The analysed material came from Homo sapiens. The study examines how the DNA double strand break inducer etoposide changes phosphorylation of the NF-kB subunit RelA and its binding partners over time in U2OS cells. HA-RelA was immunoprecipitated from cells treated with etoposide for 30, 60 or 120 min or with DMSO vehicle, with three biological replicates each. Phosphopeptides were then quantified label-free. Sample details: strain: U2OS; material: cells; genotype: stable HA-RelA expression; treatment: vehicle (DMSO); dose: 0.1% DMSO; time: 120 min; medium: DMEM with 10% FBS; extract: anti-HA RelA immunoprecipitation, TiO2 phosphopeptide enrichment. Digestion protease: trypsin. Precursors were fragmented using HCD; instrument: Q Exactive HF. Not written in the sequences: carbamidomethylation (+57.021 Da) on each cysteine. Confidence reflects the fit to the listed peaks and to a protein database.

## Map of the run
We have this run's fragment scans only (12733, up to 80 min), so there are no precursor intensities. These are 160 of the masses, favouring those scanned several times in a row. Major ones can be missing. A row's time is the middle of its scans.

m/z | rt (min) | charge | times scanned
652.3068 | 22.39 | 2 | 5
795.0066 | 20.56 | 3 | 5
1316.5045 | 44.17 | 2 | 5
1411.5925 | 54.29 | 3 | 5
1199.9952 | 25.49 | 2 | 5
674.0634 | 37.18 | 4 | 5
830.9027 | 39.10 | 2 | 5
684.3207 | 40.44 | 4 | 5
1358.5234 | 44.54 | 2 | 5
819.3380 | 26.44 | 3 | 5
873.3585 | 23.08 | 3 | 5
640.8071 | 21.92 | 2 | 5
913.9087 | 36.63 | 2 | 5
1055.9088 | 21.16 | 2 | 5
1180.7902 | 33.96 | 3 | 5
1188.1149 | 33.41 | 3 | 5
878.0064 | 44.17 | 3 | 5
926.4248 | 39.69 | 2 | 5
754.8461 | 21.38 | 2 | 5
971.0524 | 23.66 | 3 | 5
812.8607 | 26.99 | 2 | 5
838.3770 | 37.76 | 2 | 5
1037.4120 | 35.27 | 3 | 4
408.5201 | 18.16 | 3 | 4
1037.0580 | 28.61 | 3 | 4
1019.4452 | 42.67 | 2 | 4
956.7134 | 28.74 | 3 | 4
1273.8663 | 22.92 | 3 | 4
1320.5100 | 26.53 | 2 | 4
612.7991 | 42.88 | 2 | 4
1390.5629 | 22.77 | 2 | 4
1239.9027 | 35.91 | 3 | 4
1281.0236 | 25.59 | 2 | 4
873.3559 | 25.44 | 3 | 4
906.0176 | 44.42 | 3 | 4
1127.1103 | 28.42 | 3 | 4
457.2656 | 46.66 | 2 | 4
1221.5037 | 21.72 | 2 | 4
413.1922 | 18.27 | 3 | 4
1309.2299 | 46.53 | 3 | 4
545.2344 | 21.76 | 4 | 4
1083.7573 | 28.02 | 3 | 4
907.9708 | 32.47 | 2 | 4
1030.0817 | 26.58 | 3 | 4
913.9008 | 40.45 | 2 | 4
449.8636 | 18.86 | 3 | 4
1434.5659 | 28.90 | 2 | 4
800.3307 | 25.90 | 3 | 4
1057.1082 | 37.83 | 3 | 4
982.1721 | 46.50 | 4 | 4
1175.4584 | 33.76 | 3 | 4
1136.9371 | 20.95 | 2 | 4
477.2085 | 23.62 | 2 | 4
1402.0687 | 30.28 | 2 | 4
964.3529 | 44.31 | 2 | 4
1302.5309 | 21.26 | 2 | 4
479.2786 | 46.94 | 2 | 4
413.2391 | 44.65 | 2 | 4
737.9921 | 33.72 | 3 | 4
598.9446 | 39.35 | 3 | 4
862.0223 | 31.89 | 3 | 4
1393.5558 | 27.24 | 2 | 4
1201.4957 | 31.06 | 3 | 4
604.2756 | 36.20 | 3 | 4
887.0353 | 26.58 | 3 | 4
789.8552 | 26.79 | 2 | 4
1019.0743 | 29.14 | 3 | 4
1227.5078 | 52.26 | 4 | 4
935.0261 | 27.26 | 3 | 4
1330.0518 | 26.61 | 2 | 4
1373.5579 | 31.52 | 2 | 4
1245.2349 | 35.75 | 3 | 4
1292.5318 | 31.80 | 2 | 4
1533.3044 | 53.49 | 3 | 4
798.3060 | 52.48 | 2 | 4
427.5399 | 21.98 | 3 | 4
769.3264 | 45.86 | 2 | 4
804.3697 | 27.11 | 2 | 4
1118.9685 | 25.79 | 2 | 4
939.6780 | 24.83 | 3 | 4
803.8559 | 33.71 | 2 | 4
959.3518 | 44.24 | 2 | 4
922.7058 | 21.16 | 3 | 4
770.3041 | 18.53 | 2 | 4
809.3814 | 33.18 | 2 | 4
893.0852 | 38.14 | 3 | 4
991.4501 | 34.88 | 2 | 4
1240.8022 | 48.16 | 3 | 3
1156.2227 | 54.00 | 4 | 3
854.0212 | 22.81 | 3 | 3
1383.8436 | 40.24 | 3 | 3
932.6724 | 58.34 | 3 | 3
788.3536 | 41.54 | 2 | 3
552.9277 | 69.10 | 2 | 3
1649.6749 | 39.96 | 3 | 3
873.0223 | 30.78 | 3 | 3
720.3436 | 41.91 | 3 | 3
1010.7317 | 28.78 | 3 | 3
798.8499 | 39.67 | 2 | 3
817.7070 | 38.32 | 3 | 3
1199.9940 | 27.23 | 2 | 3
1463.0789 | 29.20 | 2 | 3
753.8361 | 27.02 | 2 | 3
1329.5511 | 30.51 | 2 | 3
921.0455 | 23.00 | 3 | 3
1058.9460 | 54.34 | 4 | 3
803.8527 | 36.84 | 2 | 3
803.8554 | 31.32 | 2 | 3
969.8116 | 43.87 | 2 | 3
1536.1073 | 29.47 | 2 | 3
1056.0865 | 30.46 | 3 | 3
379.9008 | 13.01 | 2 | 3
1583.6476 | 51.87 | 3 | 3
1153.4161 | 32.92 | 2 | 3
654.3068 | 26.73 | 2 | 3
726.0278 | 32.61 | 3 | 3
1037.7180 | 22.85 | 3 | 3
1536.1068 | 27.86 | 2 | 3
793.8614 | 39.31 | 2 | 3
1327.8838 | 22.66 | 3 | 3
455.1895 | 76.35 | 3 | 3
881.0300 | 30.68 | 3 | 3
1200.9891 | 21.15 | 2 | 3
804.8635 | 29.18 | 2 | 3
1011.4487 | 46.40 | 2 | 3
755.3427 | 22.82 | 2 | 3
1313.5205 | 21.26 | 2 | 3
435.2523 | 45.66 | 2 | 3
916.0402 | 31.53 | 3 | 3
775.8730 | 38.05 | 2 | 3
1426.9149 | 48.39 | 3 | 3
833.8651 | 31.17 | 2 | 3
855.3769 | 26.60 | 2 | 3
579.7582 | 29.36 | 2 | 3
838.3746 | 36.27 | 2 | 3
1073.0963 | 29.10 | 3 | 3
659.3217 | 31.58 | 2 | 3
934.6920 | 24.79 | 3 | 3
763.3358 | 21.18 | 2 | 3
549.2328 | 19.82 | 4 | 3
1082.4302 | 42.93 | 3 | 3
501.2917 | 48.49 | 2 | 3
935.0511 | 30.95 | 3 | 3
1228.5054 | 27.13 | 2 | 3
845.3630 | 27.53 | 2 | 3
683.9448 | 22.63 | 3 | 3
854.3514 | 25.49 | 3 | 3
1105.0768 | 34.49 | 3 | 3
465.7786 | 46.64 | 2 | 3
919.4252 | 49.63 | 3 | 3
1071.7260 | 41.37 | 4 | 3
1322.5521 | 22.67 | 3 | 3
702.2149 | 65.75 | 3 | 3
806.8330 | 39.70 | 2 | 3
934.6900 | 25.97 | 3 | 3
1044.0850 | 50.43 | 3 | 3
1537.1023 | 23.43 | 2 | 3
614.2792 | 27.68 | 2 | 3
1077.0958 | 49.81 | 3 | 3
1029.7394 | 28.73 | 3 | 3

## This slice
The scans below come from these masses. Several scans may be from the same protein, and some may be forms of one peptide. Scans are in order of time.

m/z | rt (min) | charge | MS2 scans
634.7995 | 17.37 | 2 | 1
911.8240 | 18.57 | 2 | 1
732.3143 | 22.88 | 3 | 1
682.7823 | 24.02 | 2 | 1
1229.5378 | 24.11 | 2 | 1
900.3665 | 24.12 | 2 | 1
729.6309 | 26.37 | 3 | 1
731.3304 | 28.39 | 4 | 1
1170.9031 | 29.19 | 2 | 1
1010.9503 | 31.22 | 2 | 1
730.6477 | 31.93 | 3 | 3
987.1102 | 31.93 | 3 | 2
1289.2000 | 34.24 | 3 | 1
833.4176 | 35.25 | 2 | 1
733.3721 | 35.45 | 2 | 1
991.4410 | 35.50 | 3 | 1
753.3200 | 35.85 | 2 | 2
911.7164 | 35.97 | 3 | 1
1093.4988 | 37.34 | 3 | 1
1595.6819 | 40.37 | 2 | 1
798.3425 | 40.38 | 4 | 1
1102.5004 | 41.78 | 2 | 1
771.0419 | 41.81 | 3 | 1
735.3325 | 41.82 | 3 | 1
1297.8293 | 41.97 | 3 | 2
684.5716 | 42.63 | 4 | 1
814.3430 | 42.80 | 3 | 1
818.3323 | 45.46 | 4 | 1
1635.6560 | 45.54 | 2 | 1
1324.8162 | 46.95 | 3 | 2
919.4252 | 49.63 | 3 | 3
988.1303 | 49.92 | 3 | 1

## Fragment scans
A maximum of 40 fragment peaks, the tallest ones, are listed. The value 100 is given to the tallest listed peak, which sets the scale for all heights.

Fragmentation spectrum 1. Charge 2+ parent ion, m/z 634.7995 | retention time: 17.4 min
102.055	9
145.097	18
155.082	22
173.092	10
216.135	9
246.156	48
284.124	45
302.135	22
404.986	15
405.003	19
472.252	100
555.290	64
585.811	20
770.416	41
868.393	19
Ions assigned:
| m/z | ion |
|---|---|
| 472.25 | y4 |
| 555.29 | y5-98 |
| 246.16 | y2 |
| 284.12 | b3-18 |
| 770.42 | y7-98 |
| 155.08 | b2-18 |
| 302.14 | b3 |
| 585.81 | precursor-98^2 |
| 868.39 | y7 |
| 145.10 | a2 |
| 173.09 | b2 |
| 102.06 | immonium E |
| 216.14 | int(SK) |
Match: ATEVSKT(ph)PEAR
P(correct): 0.98

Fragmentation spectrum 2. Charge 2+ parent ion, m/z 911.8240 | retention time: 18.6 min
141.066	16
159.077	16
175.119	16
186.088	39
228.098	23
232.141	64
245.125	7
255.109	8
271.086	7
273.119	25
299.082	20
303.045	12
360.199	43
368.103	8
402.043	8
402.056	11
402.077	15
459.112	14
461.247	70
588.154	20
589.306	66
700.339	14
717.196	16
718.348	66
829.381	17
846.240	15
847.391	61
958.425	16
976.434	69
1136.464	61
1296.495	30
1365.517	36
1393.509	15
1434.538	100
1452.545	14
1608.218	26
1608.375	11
Ions assigned:
| m/z | ion |
|---|---|
| 461.25 | y4 |
| 976.43 | y8 |
| 718.35 | y6 |
| 589.31 | y5 |
| 232.14 | y2 |
| 1136.46 | y9 |
| 847.39 | y7 |
| 360.20 | y3 |
| 186.09 | b3 |
| 1365.52 | y11-98 |
| 1296.50 | y10 |
| 273.12 | b4 |
| 829.38 | y7-18 |
| 175.12 | y1 |
| 141.07 | int(AS-18) |
| 958.43 | y8-18 |
| 159.08 | int(AS) |
| 1452.55 | y12-98 |
| 700.34 | y6-18 |
| 255.11 | b4-18 |
| 245.13 | a4 |
Match: GGASSS(ph)CCEEEQTQGR
P(correct): 0.90
Runners-up: GGASS(ph)SCCEEEQTQGR, 0.05
Same sequence; the site is what is uncertain.

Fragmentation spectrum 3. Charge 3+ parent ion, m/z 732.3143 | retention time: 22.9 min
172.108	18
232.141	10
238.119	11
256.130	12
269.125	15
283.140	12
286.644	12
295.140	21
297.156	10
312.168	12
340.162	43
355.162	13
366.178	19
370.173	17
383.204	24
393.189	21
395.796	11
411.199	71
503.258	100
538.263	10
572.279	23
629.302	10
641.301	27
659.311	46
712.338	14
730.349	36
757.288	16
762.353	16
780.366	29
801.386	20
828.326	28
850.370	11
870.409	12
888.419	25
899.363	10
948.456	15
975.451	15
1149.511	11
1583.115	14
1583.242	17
Ions assigned:
| m/z | ion |
|---|---|
| 503.26 | y5 |
| 411.20 | b6 |
| 659.31 | y7-98 |
| 340.16 | b5 |
| 730.35 | y8-98 |
| 780.37 | b11 |
| 828.33 | y8 |
| 888.42 | y10-98 |
| 383.20 | a6 |
| 572.28 | y6-98 |
| 393.19 | b6-18 |
| 801.39 | y9-98 |
| 370.17 | int(PGGAS) |
| 762.35 | b11-18 |
| 757.29 | y7 |
| 948.46 | b13 |
| 975.45 | y11-98 |
| 269.13 | b4 |
| 312.17 | a5 |
| 256.13 | int(ASP) |
| 286.64 | y6-98^2 |
| 283.14 | int(GPGA) |
| 238.12 | int(ASP-18) |
| 1149.51 | y13-98 |
| 297.16 | int(PGAA) |
| 899.36 | y9 |
| 232.14 | y2 |
Match: GGPGAAPGGASPASSSSAASS(ph)PSSGR
P(correct): 0.90

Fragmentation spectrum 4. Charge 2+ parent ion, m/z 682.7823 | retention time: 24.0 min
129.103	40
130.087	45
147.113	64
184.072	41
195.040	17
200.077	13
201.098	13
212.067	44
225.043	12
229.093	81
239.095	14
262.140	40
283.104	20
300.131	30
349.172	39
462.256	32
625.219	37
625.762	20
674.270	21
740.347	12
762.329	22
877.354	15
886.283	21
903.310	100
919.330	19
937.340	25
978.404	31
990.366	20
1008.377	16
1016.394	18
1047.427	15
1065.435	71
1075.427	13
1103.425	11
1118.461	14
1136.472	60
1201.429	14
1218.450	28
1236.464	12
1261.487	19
Ions assigned:
| m/z | ion |
|---|---|
| 903.31 | b8 |
| 229.09 | b2 |
| 1065.44 | y9 |
| 147.11 | y1 |
| 1136.47 | y10 |
| 130.09 | y1-17 |
| 212.07 | b2-17 |
| 129.10 | y1-18 |
| 262.14 | y2 |
| 349.17 | y3 |
| 462.26 | y4 |
| 978.40 | y8 |
| 300.13 | b3 |
| 1218.45 | b11 |
| 762.33 | y6 |
| 674.27 | precursor-17^2 |
| 886.28 | b8-17 |
| 283.10 | b3-17 |
| 625.76 | y11^2 |
| 1016.39 | b9 |
| 877.35 | y7 |
| 1047.43 | y9-18 |
| 1118.46 | y10-18 |
| 1201.43 | b11-17 |
| 201.10 | a2 |
| 1075.43 | a10 |
| 1103.43 | b10 |
Match: NNASTDYDLSDK plus a sodium ion in place of a proton (+21.982 Da), site not determined
P(correct): 0.90

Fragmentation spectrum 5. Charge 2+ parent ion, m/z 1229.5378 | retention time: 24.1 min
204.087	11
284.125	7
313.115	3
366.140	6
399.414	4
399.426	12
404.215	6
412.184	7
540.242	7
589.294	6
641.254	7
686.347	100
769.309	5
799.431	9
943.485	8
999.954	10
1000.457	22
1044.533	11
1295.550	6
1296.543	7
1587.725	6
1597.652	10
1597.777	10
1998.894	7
Ions assigned:
| m/z | ion |
|---|---|
| 686.35 | y6 |
| 1000.46 | y19^2 iso1 |
| 1044.53 | y10 |
| 999.95 | y19^2 |
| 799.43 | y7 |
| 943.49 | y9 |
| 641.25 | int(PGEQND) |
| 284.13 | int(PGE) |
| 540.24 | int(PGQQE) |
| 1998.89 | y19 |
| 412.18 | int(QPGE) |
| 404.22 | y3 |
| 589.29 | y5 |
| 1587.73 | y15 |
Match: EDSQPGEQNDQGETGSLPGQQEK
P(correct): 0.90

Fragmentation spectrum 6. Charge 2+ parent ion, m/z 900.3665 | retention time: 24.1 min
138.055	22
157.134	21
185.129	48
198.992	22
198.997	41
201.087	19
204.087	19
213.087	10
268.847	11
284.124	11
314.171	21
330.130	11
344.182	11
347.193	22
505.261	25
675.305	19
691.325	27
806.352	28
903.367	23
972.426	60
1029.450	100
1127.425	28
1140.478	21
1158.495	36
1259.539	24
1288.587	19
Ions assigned:
| m/z | ion |
|---|---|
| 1029.45 | y11-98 |
| 972.43 | y10-98 |
| 185.13 | b2 |
| 1158.50 | y12-98 |
| 1127.43 | y11 |
| 806.35 | y8 |
| 691.33 | y7 |
| 505.26 | y5 |
| 1259.54 | y13-98 |
| 347.19 | y3 |
| 314.17 | b3 |
| 157.13 | a2 |
| 201.09 | int(AE) |
| 284.12 | int(EGP) |
| 330.13 | int(AEE) |
Match: LAEETEGPS(ph)DGESAAEK
P(correct): 0.99

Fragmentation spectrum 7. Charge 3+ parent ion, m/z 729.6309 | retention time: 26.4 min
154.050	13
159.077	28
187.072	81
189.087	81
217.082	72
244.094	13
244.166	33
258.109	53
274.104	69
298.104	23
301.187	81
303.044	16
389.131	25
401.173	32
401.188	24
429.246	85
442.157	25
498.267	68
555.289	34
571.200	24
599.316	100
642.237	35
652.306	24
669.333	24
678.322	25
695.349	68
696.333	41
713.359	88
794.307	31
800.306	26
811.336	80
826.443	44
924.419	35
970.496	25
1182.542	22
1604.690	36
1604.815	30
Ions assigned:
| m/z | ion |
|---|---|
| 599.32 | y7-98 |
| 713.36 | y8-98 |
| 429.25 | y5 |
| 187.07 | int(EG) |
| 189.09 | a2 |
| 301.19 | y3 |
| 811.34 | y8 |
| 217.08 | b2 |
| 274.10 | b3 |
| 498.27 | y6-98 |
| 258.11 | int(GEA) |
| 826.44 | y9-98 |
| 924.42 | y9 |
| 642.24 | b7-18 |
| 244.17 | y2 |
| 794.31 | y8-17 |
| 159.08 | int(AS) |
| 800.31 | b9-18 |
| 442.16 | b5-18 |
| 389.13 | int(SADD) |
| 970.50 | y11-98 |
| 571.20 | b6-18 |
| 244.09 | int(GEG) |
Match: SEGEGEAASADDGSLNTS(ph)GAGPK
P(correct): 0.90

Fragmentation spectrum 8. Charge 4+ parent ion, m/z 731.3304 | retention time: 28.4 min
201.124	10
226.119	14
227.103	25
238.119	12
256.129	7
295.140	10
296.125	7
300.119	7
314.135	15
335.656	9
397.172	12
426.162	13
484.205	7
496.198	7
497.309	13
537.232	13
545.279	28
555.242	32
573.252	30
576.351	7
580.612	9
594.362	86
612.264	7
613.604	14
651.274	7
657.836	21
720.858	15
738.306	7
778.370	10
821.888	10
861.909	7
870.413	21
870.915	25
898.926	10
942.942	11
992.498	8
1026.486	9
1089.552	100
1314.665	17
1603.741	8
Ions assigned:
| m/z | ion |
|---|---|
| 1089.55 | y10 |
| 594.36 | y6 |
| 573.25 | int(PESTSA) |
| 545.28 | y10^2 |
| 227.10 | int(PE) |
| 657.84 | y12^2 |
| 1314.67 | y12 |
| 720.86 | y14-98^2 |
| 314.14 | int(PES) |
| 226.12 | int(PQ) |
| 497.31 | y5 |
| 238.12 | int(SAP-18) |
| 898.93 | y18-98^2 |
| 201.12 | b2 |
| 778.37 | y15-98^2 |
| 821.89 | y16-98^2 |
| 1026.49 | y21-98^2 |
| 992.50 | y9 |
| 296.13 | int(PES-18) |
| 300.12 | int(PSD) |
| 256.13 | int(SAP) |
| 496.20 | int(PCTH) |
Match: SLPESTSAPASGPSDGS(ph)PQPCTHPPGPVK
P(correct): 0.90

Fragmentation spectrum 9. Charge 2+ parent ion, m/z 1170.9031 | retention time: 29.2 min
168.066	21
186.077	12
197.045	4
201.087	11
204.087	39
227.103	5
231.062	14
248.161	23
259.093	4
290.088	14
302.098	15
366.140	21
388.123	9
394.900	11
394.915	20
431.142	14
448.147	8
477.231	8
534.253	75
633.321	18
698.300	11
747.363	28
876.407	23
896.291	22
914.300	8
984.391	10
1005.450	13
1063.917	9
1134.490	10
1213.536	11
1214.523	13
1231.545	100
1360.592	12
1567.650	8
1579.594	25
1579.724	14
Ions assigned:
| m/z | ion |
|---|---|
| 1231.55 | y11 |
| 534.25 | y5 |
| 747.36 | y7 |
| 876.41 | y8 |
| 248.16 | y2 |
| 633.32 | y6 |
| 302.10 | b3 |
| 431.14 | b4 |
| 231.06 | b2 |
| 1005.45 | y9 |
| 1214.52 | y11-17 |
| 1360.59 | y12 |
| 698.30 | int(PEEENV) |
| 1213.54 | y11-18 |
| 201.09 | int(AE) |
| 1134.49 | y10 |
| 477.23 | y4 |
| 227.10 | int(EP) |
| 259.09 | int(EE) |
Match: DDAEES(ph)S(ph)SEPEEENVGNDTK
P(correct): 0.45
Runners-up: DDAEES(ph)SS(ph)EPEEENVGNDTK, 0.30; DDAEESS(ph)S(ph)EPEEENVGNDTK, 0.20
Same sequence; the site is what is uncertain.

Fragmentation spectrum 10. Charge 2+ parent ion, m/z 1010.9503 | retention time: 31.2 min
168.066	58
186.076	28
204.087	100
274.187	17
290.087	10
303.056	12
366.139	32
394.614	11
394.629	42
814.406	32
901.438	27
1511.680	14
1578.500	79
Ions assigned:
| m/z | ion |
|---|---|
| 814.41 | y8 |
| 901.44 | y9 |
| 274.19 | y2 |
Match: TELPS(ph)PESAQSPSPSGDVR
P(correct): 0.30
Runners-up: TELPSPES(ph)AQSPSPSGDVR, 0.20; T(ph)ELPSPESAQSPSPSGDVR, 0.10
Same sequence; the site is what is uncertain.

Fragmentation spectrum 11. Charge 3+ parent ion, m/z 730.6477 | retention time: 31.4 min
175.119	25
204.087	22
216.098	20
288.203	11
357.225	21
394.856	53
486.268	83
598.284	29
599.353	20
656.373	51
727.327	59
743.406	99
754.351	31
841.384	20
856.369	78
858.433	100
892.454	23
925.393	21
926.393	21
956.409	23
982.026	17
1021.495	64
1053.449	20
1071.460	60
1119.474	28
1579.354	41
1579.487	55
Ions assigned:
| m/z | ion |
|---|---|
| 858.43 | y8-98 |
| 743.41 | y7-98 |
| 486.27 | y4-98 |
| 856.37 | b8 |
| 1021.50 | y9-98 |
| 1071.46 | b10 |
| 727.33 | b7 |
| 656.37 | y6-98 |
| 754.35 | y6 |
| 598.28 | b6 |
| 1119.47 | y9 |
| 175.12 | y1 |
| 956.41 | y8 |
| 926.39 | b9-18 iso1 |
| 357.23 | y3-98 |
| 925.39 | b9-18 |
| 599.35 | y5-98 |
| 841.38 | y7 |
| 216.10 | int(SQ) |
| 1053.45 | b10-18 |
| 288.20 | y2 |
Match: KGPDEAEESQYDSGIES(ph)LR
P(correct): 0.99

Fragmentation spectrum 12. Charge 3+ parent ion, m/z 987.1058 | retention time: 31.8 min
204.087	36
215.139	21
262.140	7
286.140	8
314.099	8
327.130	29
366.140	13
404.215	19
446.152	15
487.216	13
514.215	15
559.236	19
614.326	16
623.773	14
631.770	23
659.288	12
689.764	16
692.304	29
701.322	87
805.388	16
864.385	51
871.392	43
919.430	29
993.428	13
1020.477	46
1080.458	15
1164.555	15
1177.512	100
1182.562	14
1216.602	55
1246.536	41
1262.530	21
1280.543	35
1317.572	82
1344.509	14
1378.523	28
Ions assigned:
| m/z | ion |
|---|---|
| 1216.60 | y11 |
| 1020.48 | y9 |
| 327.13 | int(PND) |
| 919.43 | y8 |
| 692.30 | y6 |
| 404.22 | y4 |
| 805.39 | y7 |
| 487.22 | b5 |
| 286.14 | int(GVE) |
| 314.10 | b3-17 |
| 262.14 | y2 |
Match: SDQGVEGPGGTGGSGSSPNDPVTNICQAADK
P(correct): 0.90

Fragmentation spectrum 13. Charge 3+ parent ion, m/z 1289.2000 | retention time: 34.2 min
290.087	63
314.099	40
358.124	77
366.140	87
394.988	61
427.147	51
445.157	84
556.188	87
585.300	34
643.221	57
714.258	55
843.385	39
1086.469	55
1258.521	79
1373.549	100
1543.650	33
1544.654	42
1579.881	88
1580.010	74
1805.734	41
Ions assigned:
| m/z | ion |
|---|---|
| 1373.55 | y12 |
| 556.19 | b5-18 |
| 445.16 | b4 |
| 1258.52 | y11 |
| 358.12 | b3 |
| 643.22 | b6-18 |
| 1086.47 | y9 |
| 714.26 | b7-18 |
| 427.15 | b4-18 |
| 1544.65 | y14 iso1 |
| 843.39 | y7 |
| 585.30 | y5 |
| 1543.65 | y14 |
Match: (ac)-AEDSESAASQQSLELDDQDTCGIDGDNEEETEHAK
P(correct): 0.60

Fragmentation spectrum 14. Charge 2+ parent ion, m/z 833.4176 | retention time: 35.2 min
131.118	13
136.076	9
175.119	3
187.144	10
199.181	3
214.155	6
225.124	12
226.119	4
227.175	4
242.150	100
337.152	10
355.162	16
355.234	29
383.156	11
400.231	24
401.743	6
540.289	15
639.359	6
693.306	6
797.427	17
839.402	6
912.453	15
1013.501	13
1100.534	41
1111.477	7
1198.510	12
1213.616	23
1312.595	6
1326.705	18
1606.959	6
Ions assigned:
| m/z | ion |
|---|---|
| 242.15 | b2 |
| 1100.53 | y11-98 |
| 355.23 | b3 |
| 400.23 | y3 |
| 1213.62 | y12-98 |
| 1326.71 | y13-98 |
| 797.43 | y8-98 |
| 540.29 | y5-98 |
| 1013.50 | y10-98 |
| 1198.51 | y11 |
| 225.12 | b2-17 |
| 1111.48 | y10 |
| 214.16 | a2 |
| 227.18 | int(II) |
| 226.12 | int(PQ) |
| 175.12 | y1 |
| 199.18 | int(II-28) |
Match: IQIISTDSAVAS(ph)PQR
P(correct): 0.99

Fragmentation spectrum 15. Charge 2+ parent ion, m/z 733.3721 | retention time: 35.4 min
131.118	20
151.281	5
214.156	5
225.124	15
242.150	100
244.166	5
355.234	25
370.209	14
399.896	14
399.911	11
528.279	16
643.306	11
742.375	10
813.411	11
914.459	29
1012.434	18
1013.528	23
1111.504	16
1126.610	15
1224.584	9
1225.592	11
Ions assigned:
| m/z | ion |
|---|---|
| 242.15 | b2 |
| 914.46 | y10-98 |
| 355.23 | b3 |
| 1013.53 | y11-98 |
| 1012.43 | y10 |
| 528.28 | y6-98 |
| 1111.50 | y11 |
| 1126.61 | y12-98 |
| 225.12 | b2-17 |
| 370.21 | y4-98 |
| 1225.59 | y12 iso1 |
| 643.31 | y7-98 |
| 813.41 | y9-98 |
| 742.38 | y8-98 |
| 1224.58 | y12 |
| 244.17 | y2 |
| 214.16 | a2 |
Match: IQIVTAVDASGS(ph)PK
P(correct): 0.90
Runners-up: IQIVTAVDAS(ph)GSPK, 0.10
Same sequence; the site is what is uncertain.

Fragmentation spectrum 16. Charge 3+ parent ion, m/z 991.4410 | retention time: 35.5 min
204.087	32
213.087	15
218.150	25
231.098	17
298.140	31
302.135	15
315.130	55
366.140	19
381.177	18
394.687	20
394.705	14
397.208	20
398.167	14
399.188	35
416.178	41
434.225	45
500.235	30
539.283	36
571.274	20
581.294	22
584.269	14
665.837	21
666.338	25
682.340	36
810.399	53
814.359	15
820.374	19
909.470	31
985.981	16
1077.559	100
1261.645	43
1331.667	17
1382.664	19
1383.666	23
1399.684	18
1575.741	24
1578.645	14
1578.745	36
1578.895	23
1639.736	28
Ions assigned:
| m/z | ion |
|---|---|
| 1077.56 | y10 |
| 315.13 | b3 |
| 810.40 | y7 |
| 434.23 | y4 |
| 1261.65 | y12 |
| 416.18 | b4 |
| 539.28 | y10^2 |
| 682.34 | y6 |
| 399.19 | int(AETP) |
| 909.47 | y8 |
| 298.14 | int(PAE) |
| 500.24 | int(PTTAE) |
| 666.34 | y13-98^2 iso1 |
| 218.15 | y2 |
| 581.29 | y5 |
| 665.84 | y13-98^2 |
| 571.27 | int(PTTAEA) |
| 231.10 | int(ET) |
| 814.36 | b8 |
| 302.14 | int(AET) |
| 213.09 | int(ET-18) |
| 584.27 | b6 |
| 398.17 | b4-18 |
Match: NAETPAETPTTAEACS(ph)PSPAVQTFSEAK
P(correct): 0.85

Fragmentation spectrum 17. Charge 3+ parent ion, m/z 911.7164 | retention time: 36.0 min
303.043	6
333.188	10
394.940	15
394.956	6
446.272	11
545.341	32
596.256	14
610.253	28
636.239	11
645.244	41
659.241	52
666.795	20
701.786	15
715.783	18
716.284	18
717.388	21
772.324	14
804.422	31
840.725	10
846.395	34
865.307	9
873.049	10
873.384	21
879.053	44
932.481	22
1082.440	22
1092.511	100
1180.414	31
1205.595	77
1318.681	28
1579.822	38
Ions assigned:
| m/z | ion |
|---|---|
| 1092.51 | y10 |
| 1205.60 | y11 |
| 659.24 | b11-98^2 |
| 879.05 | precursor-98^3 |
| 545.34 | y5 |
| 804.42 | y8 |
| 1180.41 | b10-98 |
| 1318.68 | y12 |
| 932.48 | y9 |
| 717.39 | y7 |
| 716.28 | b12-98^2 iso1 |
| 715.78 | b12-98^2 |
| 772.32 | b13-98^2 |
| 446.27 | y4 |
| 333.19 | y3 |
| 865.31 | b7-98 |
Match: T(ph)RS(ph)VEDDEEGHLICQSGDVLSAR
P(correct): 0.99

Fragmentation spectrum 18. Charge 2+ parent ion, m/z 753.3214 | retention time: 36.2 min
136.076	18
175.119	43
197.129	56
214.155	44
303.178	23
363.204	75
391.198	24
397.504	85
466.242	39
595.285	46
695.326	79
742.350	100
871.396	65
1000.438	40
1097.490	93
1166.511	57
Ions assigned:
| m/z | ion |
|---|---|
| 742.35 | y5 |
| 1097.49 | y8 |
| 871.40 | y6 |
| 1166.51 | y9-98 |
| 595.29 | y4 |
| 214.16 | a2 |
| 175.12 | y1 |
| 1000.44 | y7 |
| 466.24 | y3 |
| 303.18 | y2 |
| 136.08 | immonium Y |
Match: QIS(ph)PEEFEYQR
P(correct): 0.99

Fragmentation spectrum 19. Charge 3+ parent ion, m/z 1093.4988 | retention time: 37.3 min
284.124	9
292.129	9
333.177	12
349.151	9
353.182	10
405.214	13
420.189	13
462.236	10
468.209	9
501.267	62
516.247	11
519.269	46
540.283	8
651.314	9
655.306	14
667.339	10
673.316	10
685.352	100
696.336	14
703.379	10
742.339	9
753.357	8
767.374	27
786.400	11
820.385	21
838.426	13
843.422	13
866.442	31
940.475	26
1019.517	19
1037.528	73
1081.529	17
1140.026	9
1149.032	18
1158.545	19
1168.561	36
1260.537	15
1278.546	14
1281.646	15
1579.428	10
Ions assigned:
| m/z | ion |
|---|---|
| 685.35 | y7 |
| 1037.53 | y11 |
| 501.27 | y5 |
| 519.27 | y11^2 |
| 866.44 | b8 |
| 767.37 | b7 |
| 940.48 | y10 |
| 1019.52 | y11-18 |
| 696.34 | b6 |
| 843.42 | y9 |
| 420.19 | int(GYQA) |
| 405.21 | b4 |
| 333.18 | y3 |
| 786.40 | y8 |
| 353.18 | int(PPGT) |
| 462.24 | int(LGYQ) |
| 667.34 | y7-18 |
| 284.12 | int(PAD) |
| 349.15 | int(GYQ) |
| 292.13 | int(YQ) |
| 468.21 | int(PSPAD) |
Match: AYLGYQAVPSGSSGSLSTSSSSS(ph)PPGTPSPADAK
P(correct): 0.20
Runners-up: AYLGYQAVPSGSSGSLSTSSS(ph)SSPPGTPSPADAK, 0.15; AYLGYQAVPSGSSGSLSTSS(ph)SSSPPGTPSPADAK, 0.10; AYLGYQAVPSGSSGSLSTSSSS(ph)SPPGTPSPADAK, 0.10
Same sequence; the site is what is uncertain.

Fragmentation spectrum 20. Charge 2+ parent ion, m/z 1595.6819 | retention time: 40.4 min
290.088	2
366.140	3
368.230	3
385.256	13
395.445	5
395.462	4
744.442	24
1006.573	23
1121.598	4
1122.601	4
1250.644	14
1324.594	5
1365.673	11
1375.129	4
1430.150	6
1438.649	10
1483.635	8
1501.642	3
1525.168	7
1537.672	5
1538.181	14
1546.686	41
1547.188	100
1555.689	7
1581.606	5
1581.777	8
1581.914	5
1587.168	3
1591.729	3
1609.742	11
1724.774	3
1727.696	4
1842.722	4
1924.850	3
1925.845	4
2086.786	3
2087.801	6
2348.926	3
Ions assigned:
| m/z | ion |
|---|---|
| 1547.19 | precursor-98^2 iso1 |
| 1546.69 | precursor-98^2 |
| 744.44 | y6 |
| 1006.57 | y8 |
| 1250.64 | y10 |
| 385.26 | y3 |
| 1609.74 | y13 |
| 1365.67 | y11 |
| 1438.65 | y26-98^2 |
| 1483.64 | b15-98 |
| 2087.80 | b20-98 iso1 |
| 1581.61 | b15 |
| 1324.59 | y24-98^2 |
| 1925.85 | y16 iso1 |
| 1727.70 | b17-98 |
| 1842.72 | b18-98 |
| 1122.60 | y9 iso1 |
| 1121.60 | y9 |
| 2348.93 | b22-98 |
| 2086.79 | b20-98 |
| 1587.17 | precursor-17^2 |
| 1591.73 | y13-18 |
| 368.23 | y3-17 |
| 1924.85 | y16 |
| 1724.77 | y14 |
Match: TDEVPAGGS(ph)RSEAEDEDDEDYVPYVPLR
P(correct): 0.45
Runners-up: TDEVPAGGSRS(ph)EAEDEDDEDYVPYVPLR, 0.45
Same sequence; the site is what is uncertain.

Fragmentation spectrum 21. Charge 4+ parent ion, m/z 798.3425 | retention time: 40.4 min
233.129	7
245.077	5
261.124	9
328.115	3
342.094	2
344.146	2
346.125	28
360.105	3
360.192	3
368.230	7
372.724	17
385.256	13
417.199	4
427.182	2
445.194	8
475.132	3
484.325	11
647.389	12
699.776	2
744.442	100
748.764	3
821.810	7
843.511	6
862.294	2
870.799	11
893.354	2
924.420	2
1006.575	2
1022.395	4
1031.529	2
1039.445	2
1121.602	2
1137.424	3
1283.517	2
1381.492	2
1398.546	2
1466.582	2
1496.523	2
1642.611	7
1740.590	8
Ions assigned:
| m/z | ion |
|---|---|
| 744.44 | y6 |
| 346.13 | b3 |
| 372.72 | y6^2 |
| 385.26 | y3 |
| 647.39 | y5 |
| 484.33 | y4 |
| 261.12 | int(PY) |
| 445.19 | b4 |
| 368.23 | y3-17 |
| 233.13 | int(PY-28) |
| 843.51 | y7 |
| 245.08 | int(DE) |
| 417.20 | a4 |
| 475.13 | int(DEDD) |
| 360.11 | int(DED) |
| 360.19 | int(YVP) |
| 328.12 | b3-18 |
| 427.18 | b4-18 |
| 342.09 | int(DED-18) |
| 1121.60 | y9 |
| 1466.58 | b14 |
| 344.15 | int(DEV) |
| 1006.58 | y8 |
Match: TDEVPAGGSRS(ph)EAEDEDDEDYVPYVPLR
P(correct): 0.50
Runners-up: TDEVPAGGS(ph)RSEAEDEDDEDYVPYVPLR, 0.40
Same sequence; the site is what is uncertain.

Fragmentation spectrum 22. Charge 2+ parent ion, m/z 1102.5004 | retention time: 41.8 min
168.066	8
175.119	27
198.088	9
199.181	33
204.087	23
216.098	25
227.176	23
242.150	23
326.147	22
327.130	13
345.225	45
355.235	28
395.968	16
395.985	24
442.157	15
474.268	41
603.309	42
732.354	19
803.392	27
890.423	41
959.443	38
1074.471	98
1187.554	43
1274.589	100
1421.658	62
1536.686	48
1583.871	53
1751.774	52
Ions assigned:
| m/z | ion |
|---|---|
| 1274.59 | y12-98 |
| 1074.47 | y10-98 |
| 1421.66 | y13-98 |
| 1751.77 | y16-98 |
| 1536.69 | y14-98 |
| 345.23 | y3 |
| 1187.55 | y11-98 |
| 603.31 | y5 |
| 890.42 | y8 |
| 474.27 | y4 |
| 959.44 | y9-98 |
| 199.18 | a2 |
| 355.24 | b3 |
| 175.12 | y1 |
| 803.39 | y7 |
| 216.10 | int(QS) |
| 242.15 | int(LQ) |
| 227.18 | b2 |
| 732.35 | y6 |
| 198.09 | int(QS-18) |
Match: ILQSQDFSLDS(ph)SAEEEGLR
P(correct): 0.85

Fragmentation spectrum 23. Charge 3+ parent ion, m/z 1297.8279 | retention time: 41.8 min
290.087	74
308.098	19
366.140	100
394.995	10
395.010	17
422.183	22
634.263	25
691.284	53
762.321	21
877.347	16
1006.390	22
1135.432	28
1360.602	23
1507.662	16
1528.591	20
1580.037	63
Ions assigned:
| m/z | ion |
|---|---|
| 691.28 | y6 |
| 1135.43 | y10 |
| 634.26 | y5 |
| 1006.39 | y9 |
| 422.18 | y3 |
| 762.32 | y7 |
| 1528.59 | y13 |
| 877.35 | y8 |
Match: IEPPTS(ph)YVSDGCADGEESDCLTEYEEDAGPDCSR with an M+1 precursor
P(correct): 0.15
Runners-up: IEPPTSYVS(ph)DGCADGEESDCLTEYEEDAGPDCSR with an M+1 precursor, 0.15; IEPPTSYVSDGCADGEES(ph)DCLTEYEEDAGPDCSR with an M+1 precursor, 0.10; IEPPT(ph)SYVSDGCADGEESDCLTEYEEDAGPDCSR with an M+1 precursor, 0.05
Same sequence; the site is what is uncertain.

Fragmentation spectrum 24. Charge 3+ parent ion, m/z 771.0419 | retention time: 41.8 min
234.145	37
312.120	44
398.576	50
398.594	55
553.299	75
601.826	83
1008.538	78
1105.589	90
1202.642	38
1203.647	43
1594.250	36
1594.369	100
Ions assigned:
| m/z | ion |
|---|---|
| 1105.59 | y11 |
| 601.83 | y12^2 |
| 1008.54 | y10 |
| 553.30 | y11^2 |
| 312.12 | b3-17 |
| 1203.65 | y12 iso1 |
| 1202.64 | y12 |
| 234.15 | y2 |
Match: QAEMLQNLT(ph)PPPSYAATIASK
P(correct): 0.60

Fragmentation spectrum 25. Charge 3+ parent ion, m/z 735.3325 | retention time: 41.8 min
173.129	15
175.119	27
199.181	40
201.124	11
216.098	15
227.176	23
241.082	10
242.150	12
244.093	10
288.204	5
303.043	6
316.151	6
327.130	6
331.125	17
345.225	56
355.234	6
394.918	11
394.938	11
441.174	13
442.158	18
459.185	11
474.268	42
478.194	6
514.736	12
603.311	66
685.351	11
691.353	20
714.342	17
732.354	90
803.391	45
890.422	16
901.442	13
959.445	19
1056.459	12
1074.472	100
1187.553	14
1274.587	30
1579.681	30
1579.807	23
Same neutral mass as scan 22, in a different charge state and at about the same time. Shared peaks include scan 22's b3, y1, y3, y4, y5, y6, y7 and y8.
Ions assigned:
| m/z | ion |
|---|---|
| 1074.47 | y10-98 |
| 732.35 | y6 |
| 603.31 | y5 |
| 345.23 | y3 |
| 803.39 | y7 |
| 474.27 | y4 |
| 199.18 | a2 |
| 1274.59 | y12-98 |
| 175.12 | y1 |
| 227.18 | b2 |
| 959.45 | y9-98 |
| 714.34 | y6-18 |
| 331.13 | int(SQD) |
| 890.42 | y8 |
| 216.10 | int(QS) |
| 173.13 | int(SL-28) |
| 1187.55 | y11-98 |
| 901.44 | b8-18 |
| 242.15 | int(LQ) |
| 685.35 | b6 |
| 201.12 | int(SL) |
| 459.19 | int(QSQD) |
| 244.09 | int(QD) |
| 478.19 | int(SQDF) |
| 316.15 | int(SLD) |
| 355.23 | b3 |
| 288.20 | y2 |
Match: ILQSQDFSLDS(ph)SAEEEGLR
P(correct): 0.98

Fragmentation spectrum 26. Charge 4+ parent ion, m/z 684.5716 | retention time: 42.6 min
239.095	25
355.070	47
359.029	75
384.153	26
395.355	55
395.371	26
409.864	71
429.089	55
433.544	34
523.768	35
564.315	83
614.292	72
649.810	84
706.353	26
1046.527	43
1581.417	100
Ions assigned:
| m/z | ion |
|---|---|
| 649.81 | y11^2 |
| 614.29 | y10^2 |
| 409.86 | y10^3 |
| 429.09 | b3 |
| 433.54 | y11^3 |
Match: S(ph)M(ox)NKSIHIVVTMAKSLENS(ph)VENK
P(correct): 0.35
Runners-up: SM(ox)NKS(ph)IHIVVTMAKSLENS(ph)VENK, 0.10; S(ph)M(ox)NKSIHIVVTMAKS(ph)LENSVENK, 0.05
Same sequence; the site is what is uncertain.

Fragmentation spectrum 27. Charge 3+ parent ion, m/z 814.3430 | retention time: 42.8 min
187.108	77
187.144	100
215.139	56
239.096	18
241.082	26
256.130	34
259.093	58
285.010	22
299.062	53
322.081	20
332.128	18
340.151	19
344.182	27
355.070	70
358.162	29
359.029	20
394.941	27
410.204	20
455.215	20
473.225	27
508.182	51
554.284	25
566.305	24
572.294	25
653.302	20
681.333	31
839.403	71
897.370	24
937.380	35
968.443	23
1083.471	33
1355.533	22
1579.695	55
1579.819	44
Ions assigned:
| m/z | ion |
|---|---|
| 187.14 | a2 |
| 187.11 | y2 |
| 839.40 | y9-98 |
| 259.09 | int(EE) |
| 215.14 | b2 |
| 508.18 | y5 |
| 937.38 | y9 |
| 256.13 | y3-98 |
| 1083.47 | y11-98 |
| 681.33 | y7-98 |
| 358.16 | int(EEV) |
| 473.23 | b4 |
| 344.18 | b3 |
| 241.08 | int(EE-18) |
| 554.28 | b5-18 |
| 572.29 | b5 |
| 566.31 | y6-98 |
| 968.44 | y10-98 |
| 410.20 | y5-98 |
| 455.22 | b4-18 |
| 322.08 | int(PGS(ph)) |
| 340.15 | int(EEV-18) |
| 332.13 | int(MAE) |
Match: TLEEVVMAEEEDEGTDRPGS(ph)PA
P(correct): 0.99

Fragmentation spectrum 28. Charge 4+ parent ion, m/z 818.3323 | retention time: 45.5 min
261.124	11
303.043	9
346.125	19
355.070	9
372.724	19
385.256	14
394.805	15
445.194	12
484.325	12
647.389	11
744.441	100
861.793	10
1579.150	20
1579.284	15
Ions assigned:
| m/z | ion |
|---|---|
| 744.44 | y6 |
| 346.13 | b3 |
| 372.72 | y6^2 |
| 385.26 | y3 |
| 484.33 | y4 |
| 445.19 | b4 |
| 647.39 | y5 |
| 261.12 | int(PY) |
Match: TDEVPAGGS(ph)RS(ph)EAEDEDDEDYVPYVPLR
P(correct): 0.30
Runners-up: TDEVPAGGSRS(ph)EAEDEDDEDY(ph)VPYVPLR, 0.15; TDEVPAGGS(ph)RSEAEDEDDEDY(ph)VPYVPLR, 0.15
Same sequence; the site is what is uncertain.

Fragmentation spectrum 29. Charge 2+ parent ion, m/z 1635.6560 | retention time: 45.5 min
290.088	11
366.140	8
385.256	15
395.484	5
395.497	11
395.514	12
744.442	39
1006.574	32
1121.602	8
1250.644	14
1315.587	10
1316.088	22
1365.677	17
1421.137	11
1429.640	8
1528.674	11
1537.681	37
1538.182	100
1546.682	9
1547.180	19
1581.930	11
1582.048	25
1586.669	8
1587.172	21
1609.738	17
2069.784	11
Ions assigned:
| m/z | ion |
|---|---|
| 744.44 | y6 |
| 1006.57 | y8 |
| 1587.17 | precursor-98^2 iso1 |
| 1365.68 | y11 |
| 1609.74 | y13 |
| 385.26 | y3 |
| 1250.64 | y10 |
| 1121.60 | y9 |
| 1586.67 | precursor-98^2 |
Match: T(ph)DEVPAGGSRS(ph)EAEDEDDEDYVPYVPLR
P(correct): 0.30
Runners-up: T(ph)DEVPAGGS(ph)RSEAEDEDDEDYVPYVPLR, 0.30; TDEVPAGGS(ph)RS(ph)EAEDEDDEDYVPYVPLR, 0.25
Same sequence; the site is what is uncertain.

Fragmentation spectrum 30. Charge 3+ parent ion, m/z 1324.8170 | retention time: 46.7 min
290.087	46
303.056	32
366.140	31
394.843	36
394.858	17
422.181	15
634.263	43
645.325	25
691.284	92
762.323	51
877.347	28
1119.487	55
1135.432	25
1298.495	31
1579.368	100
Ions assigned:
| m/z | ion |
|---|---|
| 691.28 | y6 |
| 762.32 | y7 |
| 634.26 | y5 |
| 1298.50 | y11 |
| 877.35 | y8 |
| 1135.43 | y10 |
| 422.18 | y3 |
Match: IEPPTS(ph)YVSDGCADGEESDCLT(ph)EYEEDAGPDCSR with an M+2 precursor
P(correct): 0.10
Runners-up: IEPPTSYVS(ph)DGCADGEESDCLT(ph)EYEEDAGPDCSR with an M+2 precursor, 0.05; IEPPTSYVSDGCADGEES(ph)DCLT(ph)EYEEDAGPDCSR with an M+2 precursor, 0.05; IEPPTS(ph)YVSDGCADGEES(ph)DCLTEYEEDAGPDCSR with an M+2 precursor, 0.05
Same sequence; the site is what is uncertain.

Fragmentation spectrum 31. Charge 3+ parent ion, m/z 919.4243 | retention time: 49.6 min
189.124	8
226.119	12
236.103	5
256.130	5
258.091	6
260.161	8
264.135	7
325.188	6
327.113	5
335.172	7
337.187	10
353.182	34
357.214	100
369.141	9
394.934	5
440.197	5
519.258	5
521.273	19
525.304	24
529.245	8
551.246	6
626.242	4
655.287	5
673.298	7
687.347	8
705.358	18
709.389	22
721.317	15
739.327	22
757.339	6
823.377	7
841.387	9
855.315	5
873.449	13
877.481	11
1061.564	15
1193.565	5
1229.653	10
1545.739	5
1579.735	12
Ions assigned:
| m/z | ion |
|---|---|
| 357.21 | y4 |
| 353.18 | int(SPAP) |
| 525.30 | y6 |
| 709.39 | y8 |
| 521.27 | int(PAPSPA) |
| 1061.56 | y12 |
| 226.12 | int(PAG) |
| 877.48 | y10 |
| 337.19 | int(PAPA) |
| 1229.65 | y14 |
| 529.25 | int(PCSLA) |
| 189.12 | y2 |
| 260.16 | y3 |
| 258.09 | int(PC) |
| 757.34 | b8-98 |
| 855.32 | b8 |
| 256.13 | int(SPA) |
Match: STS(ph)PSDSLPCSLAGSPAPSPAPSPAPAGL
P(correct): 0.30
Runners-up: STSPSDS(ph)LPCSLAGSPAPSPAPSPAPAGL, 0.30; STSPS(ph)DSLPCSLAGSPAPSPAPSPAPAGL, 0.15; S(ph)TSPSDSLPCSLAGSPAPSPAPSPAPAGL, 0.10
Same sequence; the site is what is uncertain.

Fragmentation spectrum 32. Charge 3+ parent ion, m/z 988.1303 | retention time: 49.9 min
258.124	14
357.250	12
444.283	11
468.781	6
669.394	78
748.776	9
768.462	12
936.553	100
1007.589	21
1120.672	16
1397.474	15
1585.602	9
Ions assigned:
| m/z | ion |
|---|---|
| 936.55 | y9 |
| 669.39 | y6 |
| 1007.59 | y10 |
| 1120.67 | y11 |
| 1397.47 | b13-18 |
| 258.12 | int(AW) |
| 357.25 | y3 |
| 768.46 | y7 |
| 444.28 | y4 |
| 1585.60 | b15 |
| 468.78 | y9^2 |
Match: S(ph)GEVDATSDQEESVAWALAPAVPQSPLK
P(correct): 0.30
Runners-up: SGEVDATS(ph)DQEESVAWALAPAVPQSPLK, 0.30; SGEVDATSDQEES(ph)VAWALAPAVPQSPLK, 0.15; SGEVDAT(ph)SDQEESVAWALAPAVPQSPLK, 0.15
Same sequence; the site is what is uncertain.

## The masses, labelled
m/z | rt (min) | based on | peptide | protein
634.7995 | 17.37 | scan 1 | ATEVSKT(ph)PEAR | MAGED2
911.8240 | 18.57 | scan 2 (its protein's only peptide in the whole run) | GGASSS(ph)CCEEEQTQGR (site uncertain) | TSR3 (rests on one peptide)
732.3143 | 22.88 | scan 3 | GGPGAAPGGASPASSSSAASS(ph)PSSGR | KLF16
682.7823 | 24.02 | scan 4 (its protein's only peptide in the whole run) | NNASTDYDLSDK + a sodium ion in place of a proton (+21.982 Da) (site open) | RPL3 (rests on one peptide)
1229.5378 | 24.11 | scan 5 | EDSQPGEQNDQGETGSLPGQQEK | ZBTB40
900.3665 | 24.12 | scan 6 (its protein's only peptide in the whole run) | LAEETEGPS(ph)DGESAAEK | RREB1 (rests on one peptide)
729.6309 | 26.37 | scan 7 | SEGEGEAASADDGSLNTS(ph)GAGPK | BABAM1
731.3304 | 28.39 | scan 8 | SLPESTSAPASGPSDGS(ph)PQPCTHPPGPVK | NFKBIE
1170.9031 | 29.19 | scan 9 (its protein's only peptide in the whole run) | DDAEES(ph)S(ph)SEPEEENVGNDTK (site uncertain) | GNL2 (rests on one peptide)
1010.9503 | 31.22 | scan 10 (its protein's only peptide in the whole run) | TELPS(ph)PESAQSPSPSGDVR (only a guess) | MAST4, if the peptide is right (rests on one peptide)
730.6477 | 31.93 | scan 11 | KGPDEAEESQYDSGIES(ph)LR | NFKBIE
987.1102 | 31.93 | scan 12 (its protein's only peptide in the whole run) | SDQGVEGPGGTGGSGSSPNDPVTNICQAADK | RXRB (rests on one peptide)
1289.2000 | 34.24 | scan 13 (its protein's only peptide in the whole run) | (ac)-AEDSESAASQQSLELDDQDTCGIDGDNEEETEHAK (uncertain) | NMT2, if the peptide is right (rests on one peptide)
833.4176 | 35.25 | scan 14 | IQIISTDSAVAS(ph)PQR | NR2C2
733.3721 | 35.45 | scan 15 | IQIVTAVDASGS(ph)PK (site uncertain) | NR2C2
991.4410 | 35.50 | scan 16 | NAETPAETPTTAEACS(ph)PSPAVQTFSEAK | ZBTB40
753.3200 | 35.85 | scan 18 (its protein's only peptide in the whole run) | QIS(ph)PEEFEYQR | DEPDC1B (rests on one peptide)
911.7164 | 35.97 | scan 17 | T(ph)RS(ph)VEDDEEGHLICQSGDVLSAR | CLK1
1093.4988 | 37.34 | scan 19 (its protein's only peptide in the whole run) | AYLGYQAVPSGSSGSLSTSSSSS(ph)PPGTPSPADAK (only a guess) | CEBPB, if the peptide is right (rests on one peptide)
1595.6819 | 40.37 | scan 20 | TDEVPAGGS(ph)RSEAEDEDDEDYVPYVPLR (site uncertain) | DDX41
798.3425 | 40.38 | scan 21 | TDEVPAGGSRS(ph)EAEDEDDEDYVPYVPLR (site uncertain) | DDX41
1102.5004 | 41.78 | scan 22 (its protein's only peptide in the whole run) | ILQSQDFSLDS(ph)SAEEEGLR | EEIG2 (rests on one peptide)
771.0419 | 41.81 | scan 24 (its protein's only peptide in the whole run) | QAEMLQNLT(ph)PPPSYAATIASK (uncertain) | KLF5, if the peptide is right (rests on one peptide)
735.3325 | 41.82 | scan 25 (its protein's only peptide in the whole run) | ILQSQDFSLDS(ph)SAEEEGLR | EEIG2 (rests on one peptide)
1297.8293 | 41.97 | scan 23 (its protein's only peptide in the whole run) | IEPPTS(ph)YVSDGCADGEESDCLTEYEEDAGPDCSR with an M+1 precursor (only a guess) | PNPLA6, if the peptide is right (rests on one peptide)
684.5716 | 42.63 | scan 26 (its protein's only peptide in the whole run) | S(ph)M(ox)NKSIHIVVTMAKSLENS(ph)VENK (only a guess) | SLAMF1, if the peptide is right (rests on one peptide)
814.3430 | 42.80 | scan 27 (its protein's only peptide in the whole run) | TLEEVVMAEEEDEGTDRPGS(ph)PA | SAC3D1 (rests on one peptide)
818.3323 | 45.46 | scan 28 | TDEVPAGGS(ph)RS(ph)EAEDEDDEDYVPYVPLR (only a guess) | DDX41, if the peptide is right
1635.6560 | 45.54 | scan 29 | T(ph)DEVPAGGSRS(ph)EAEDEDDEDYVPYVPLR (site uncertain) | DDX41
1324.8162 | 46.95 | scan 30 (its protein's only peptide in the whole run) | IEPPTS(ph)YVSDGCADGEESDCLT(ph)EYEEDAGPDCSR with an M+2 precursor (only a guess) | PNPLA6, if the peptide is right (rests on one peptide)
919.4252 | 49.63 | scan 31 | STS(ph)PSDSLPCSLAGSPAPSPAPSPAPAGL (only a guess) | KLF16, if the peptide is right
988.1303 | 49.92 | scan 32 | S(ph)GEVDATSDQEESVAWALAPAVPQSPLK (site uncertain) | HJURP

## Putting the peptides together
- Scans 5 and 16: 2 peptides of Zinc finger and BTB domain-containing protein 40 (ZBTB40, Q9NUA8). These scans cover residues 199-226 and 701-723 of its 1239 residues.
- Scans 8 and 11: 2 peptides of NF-kappa-B inhibitor epsilon (NFKBIE, O00221). These scans cover residues 145-163 and 167-195 of its 500 residues.
- Scans 14 and 15: 2 peptides of Nuclear receptor subfamily 2 group C member 2 (NR2C2, P49116). These scans cover residues 8-22 and 35-48 of its 596 residues.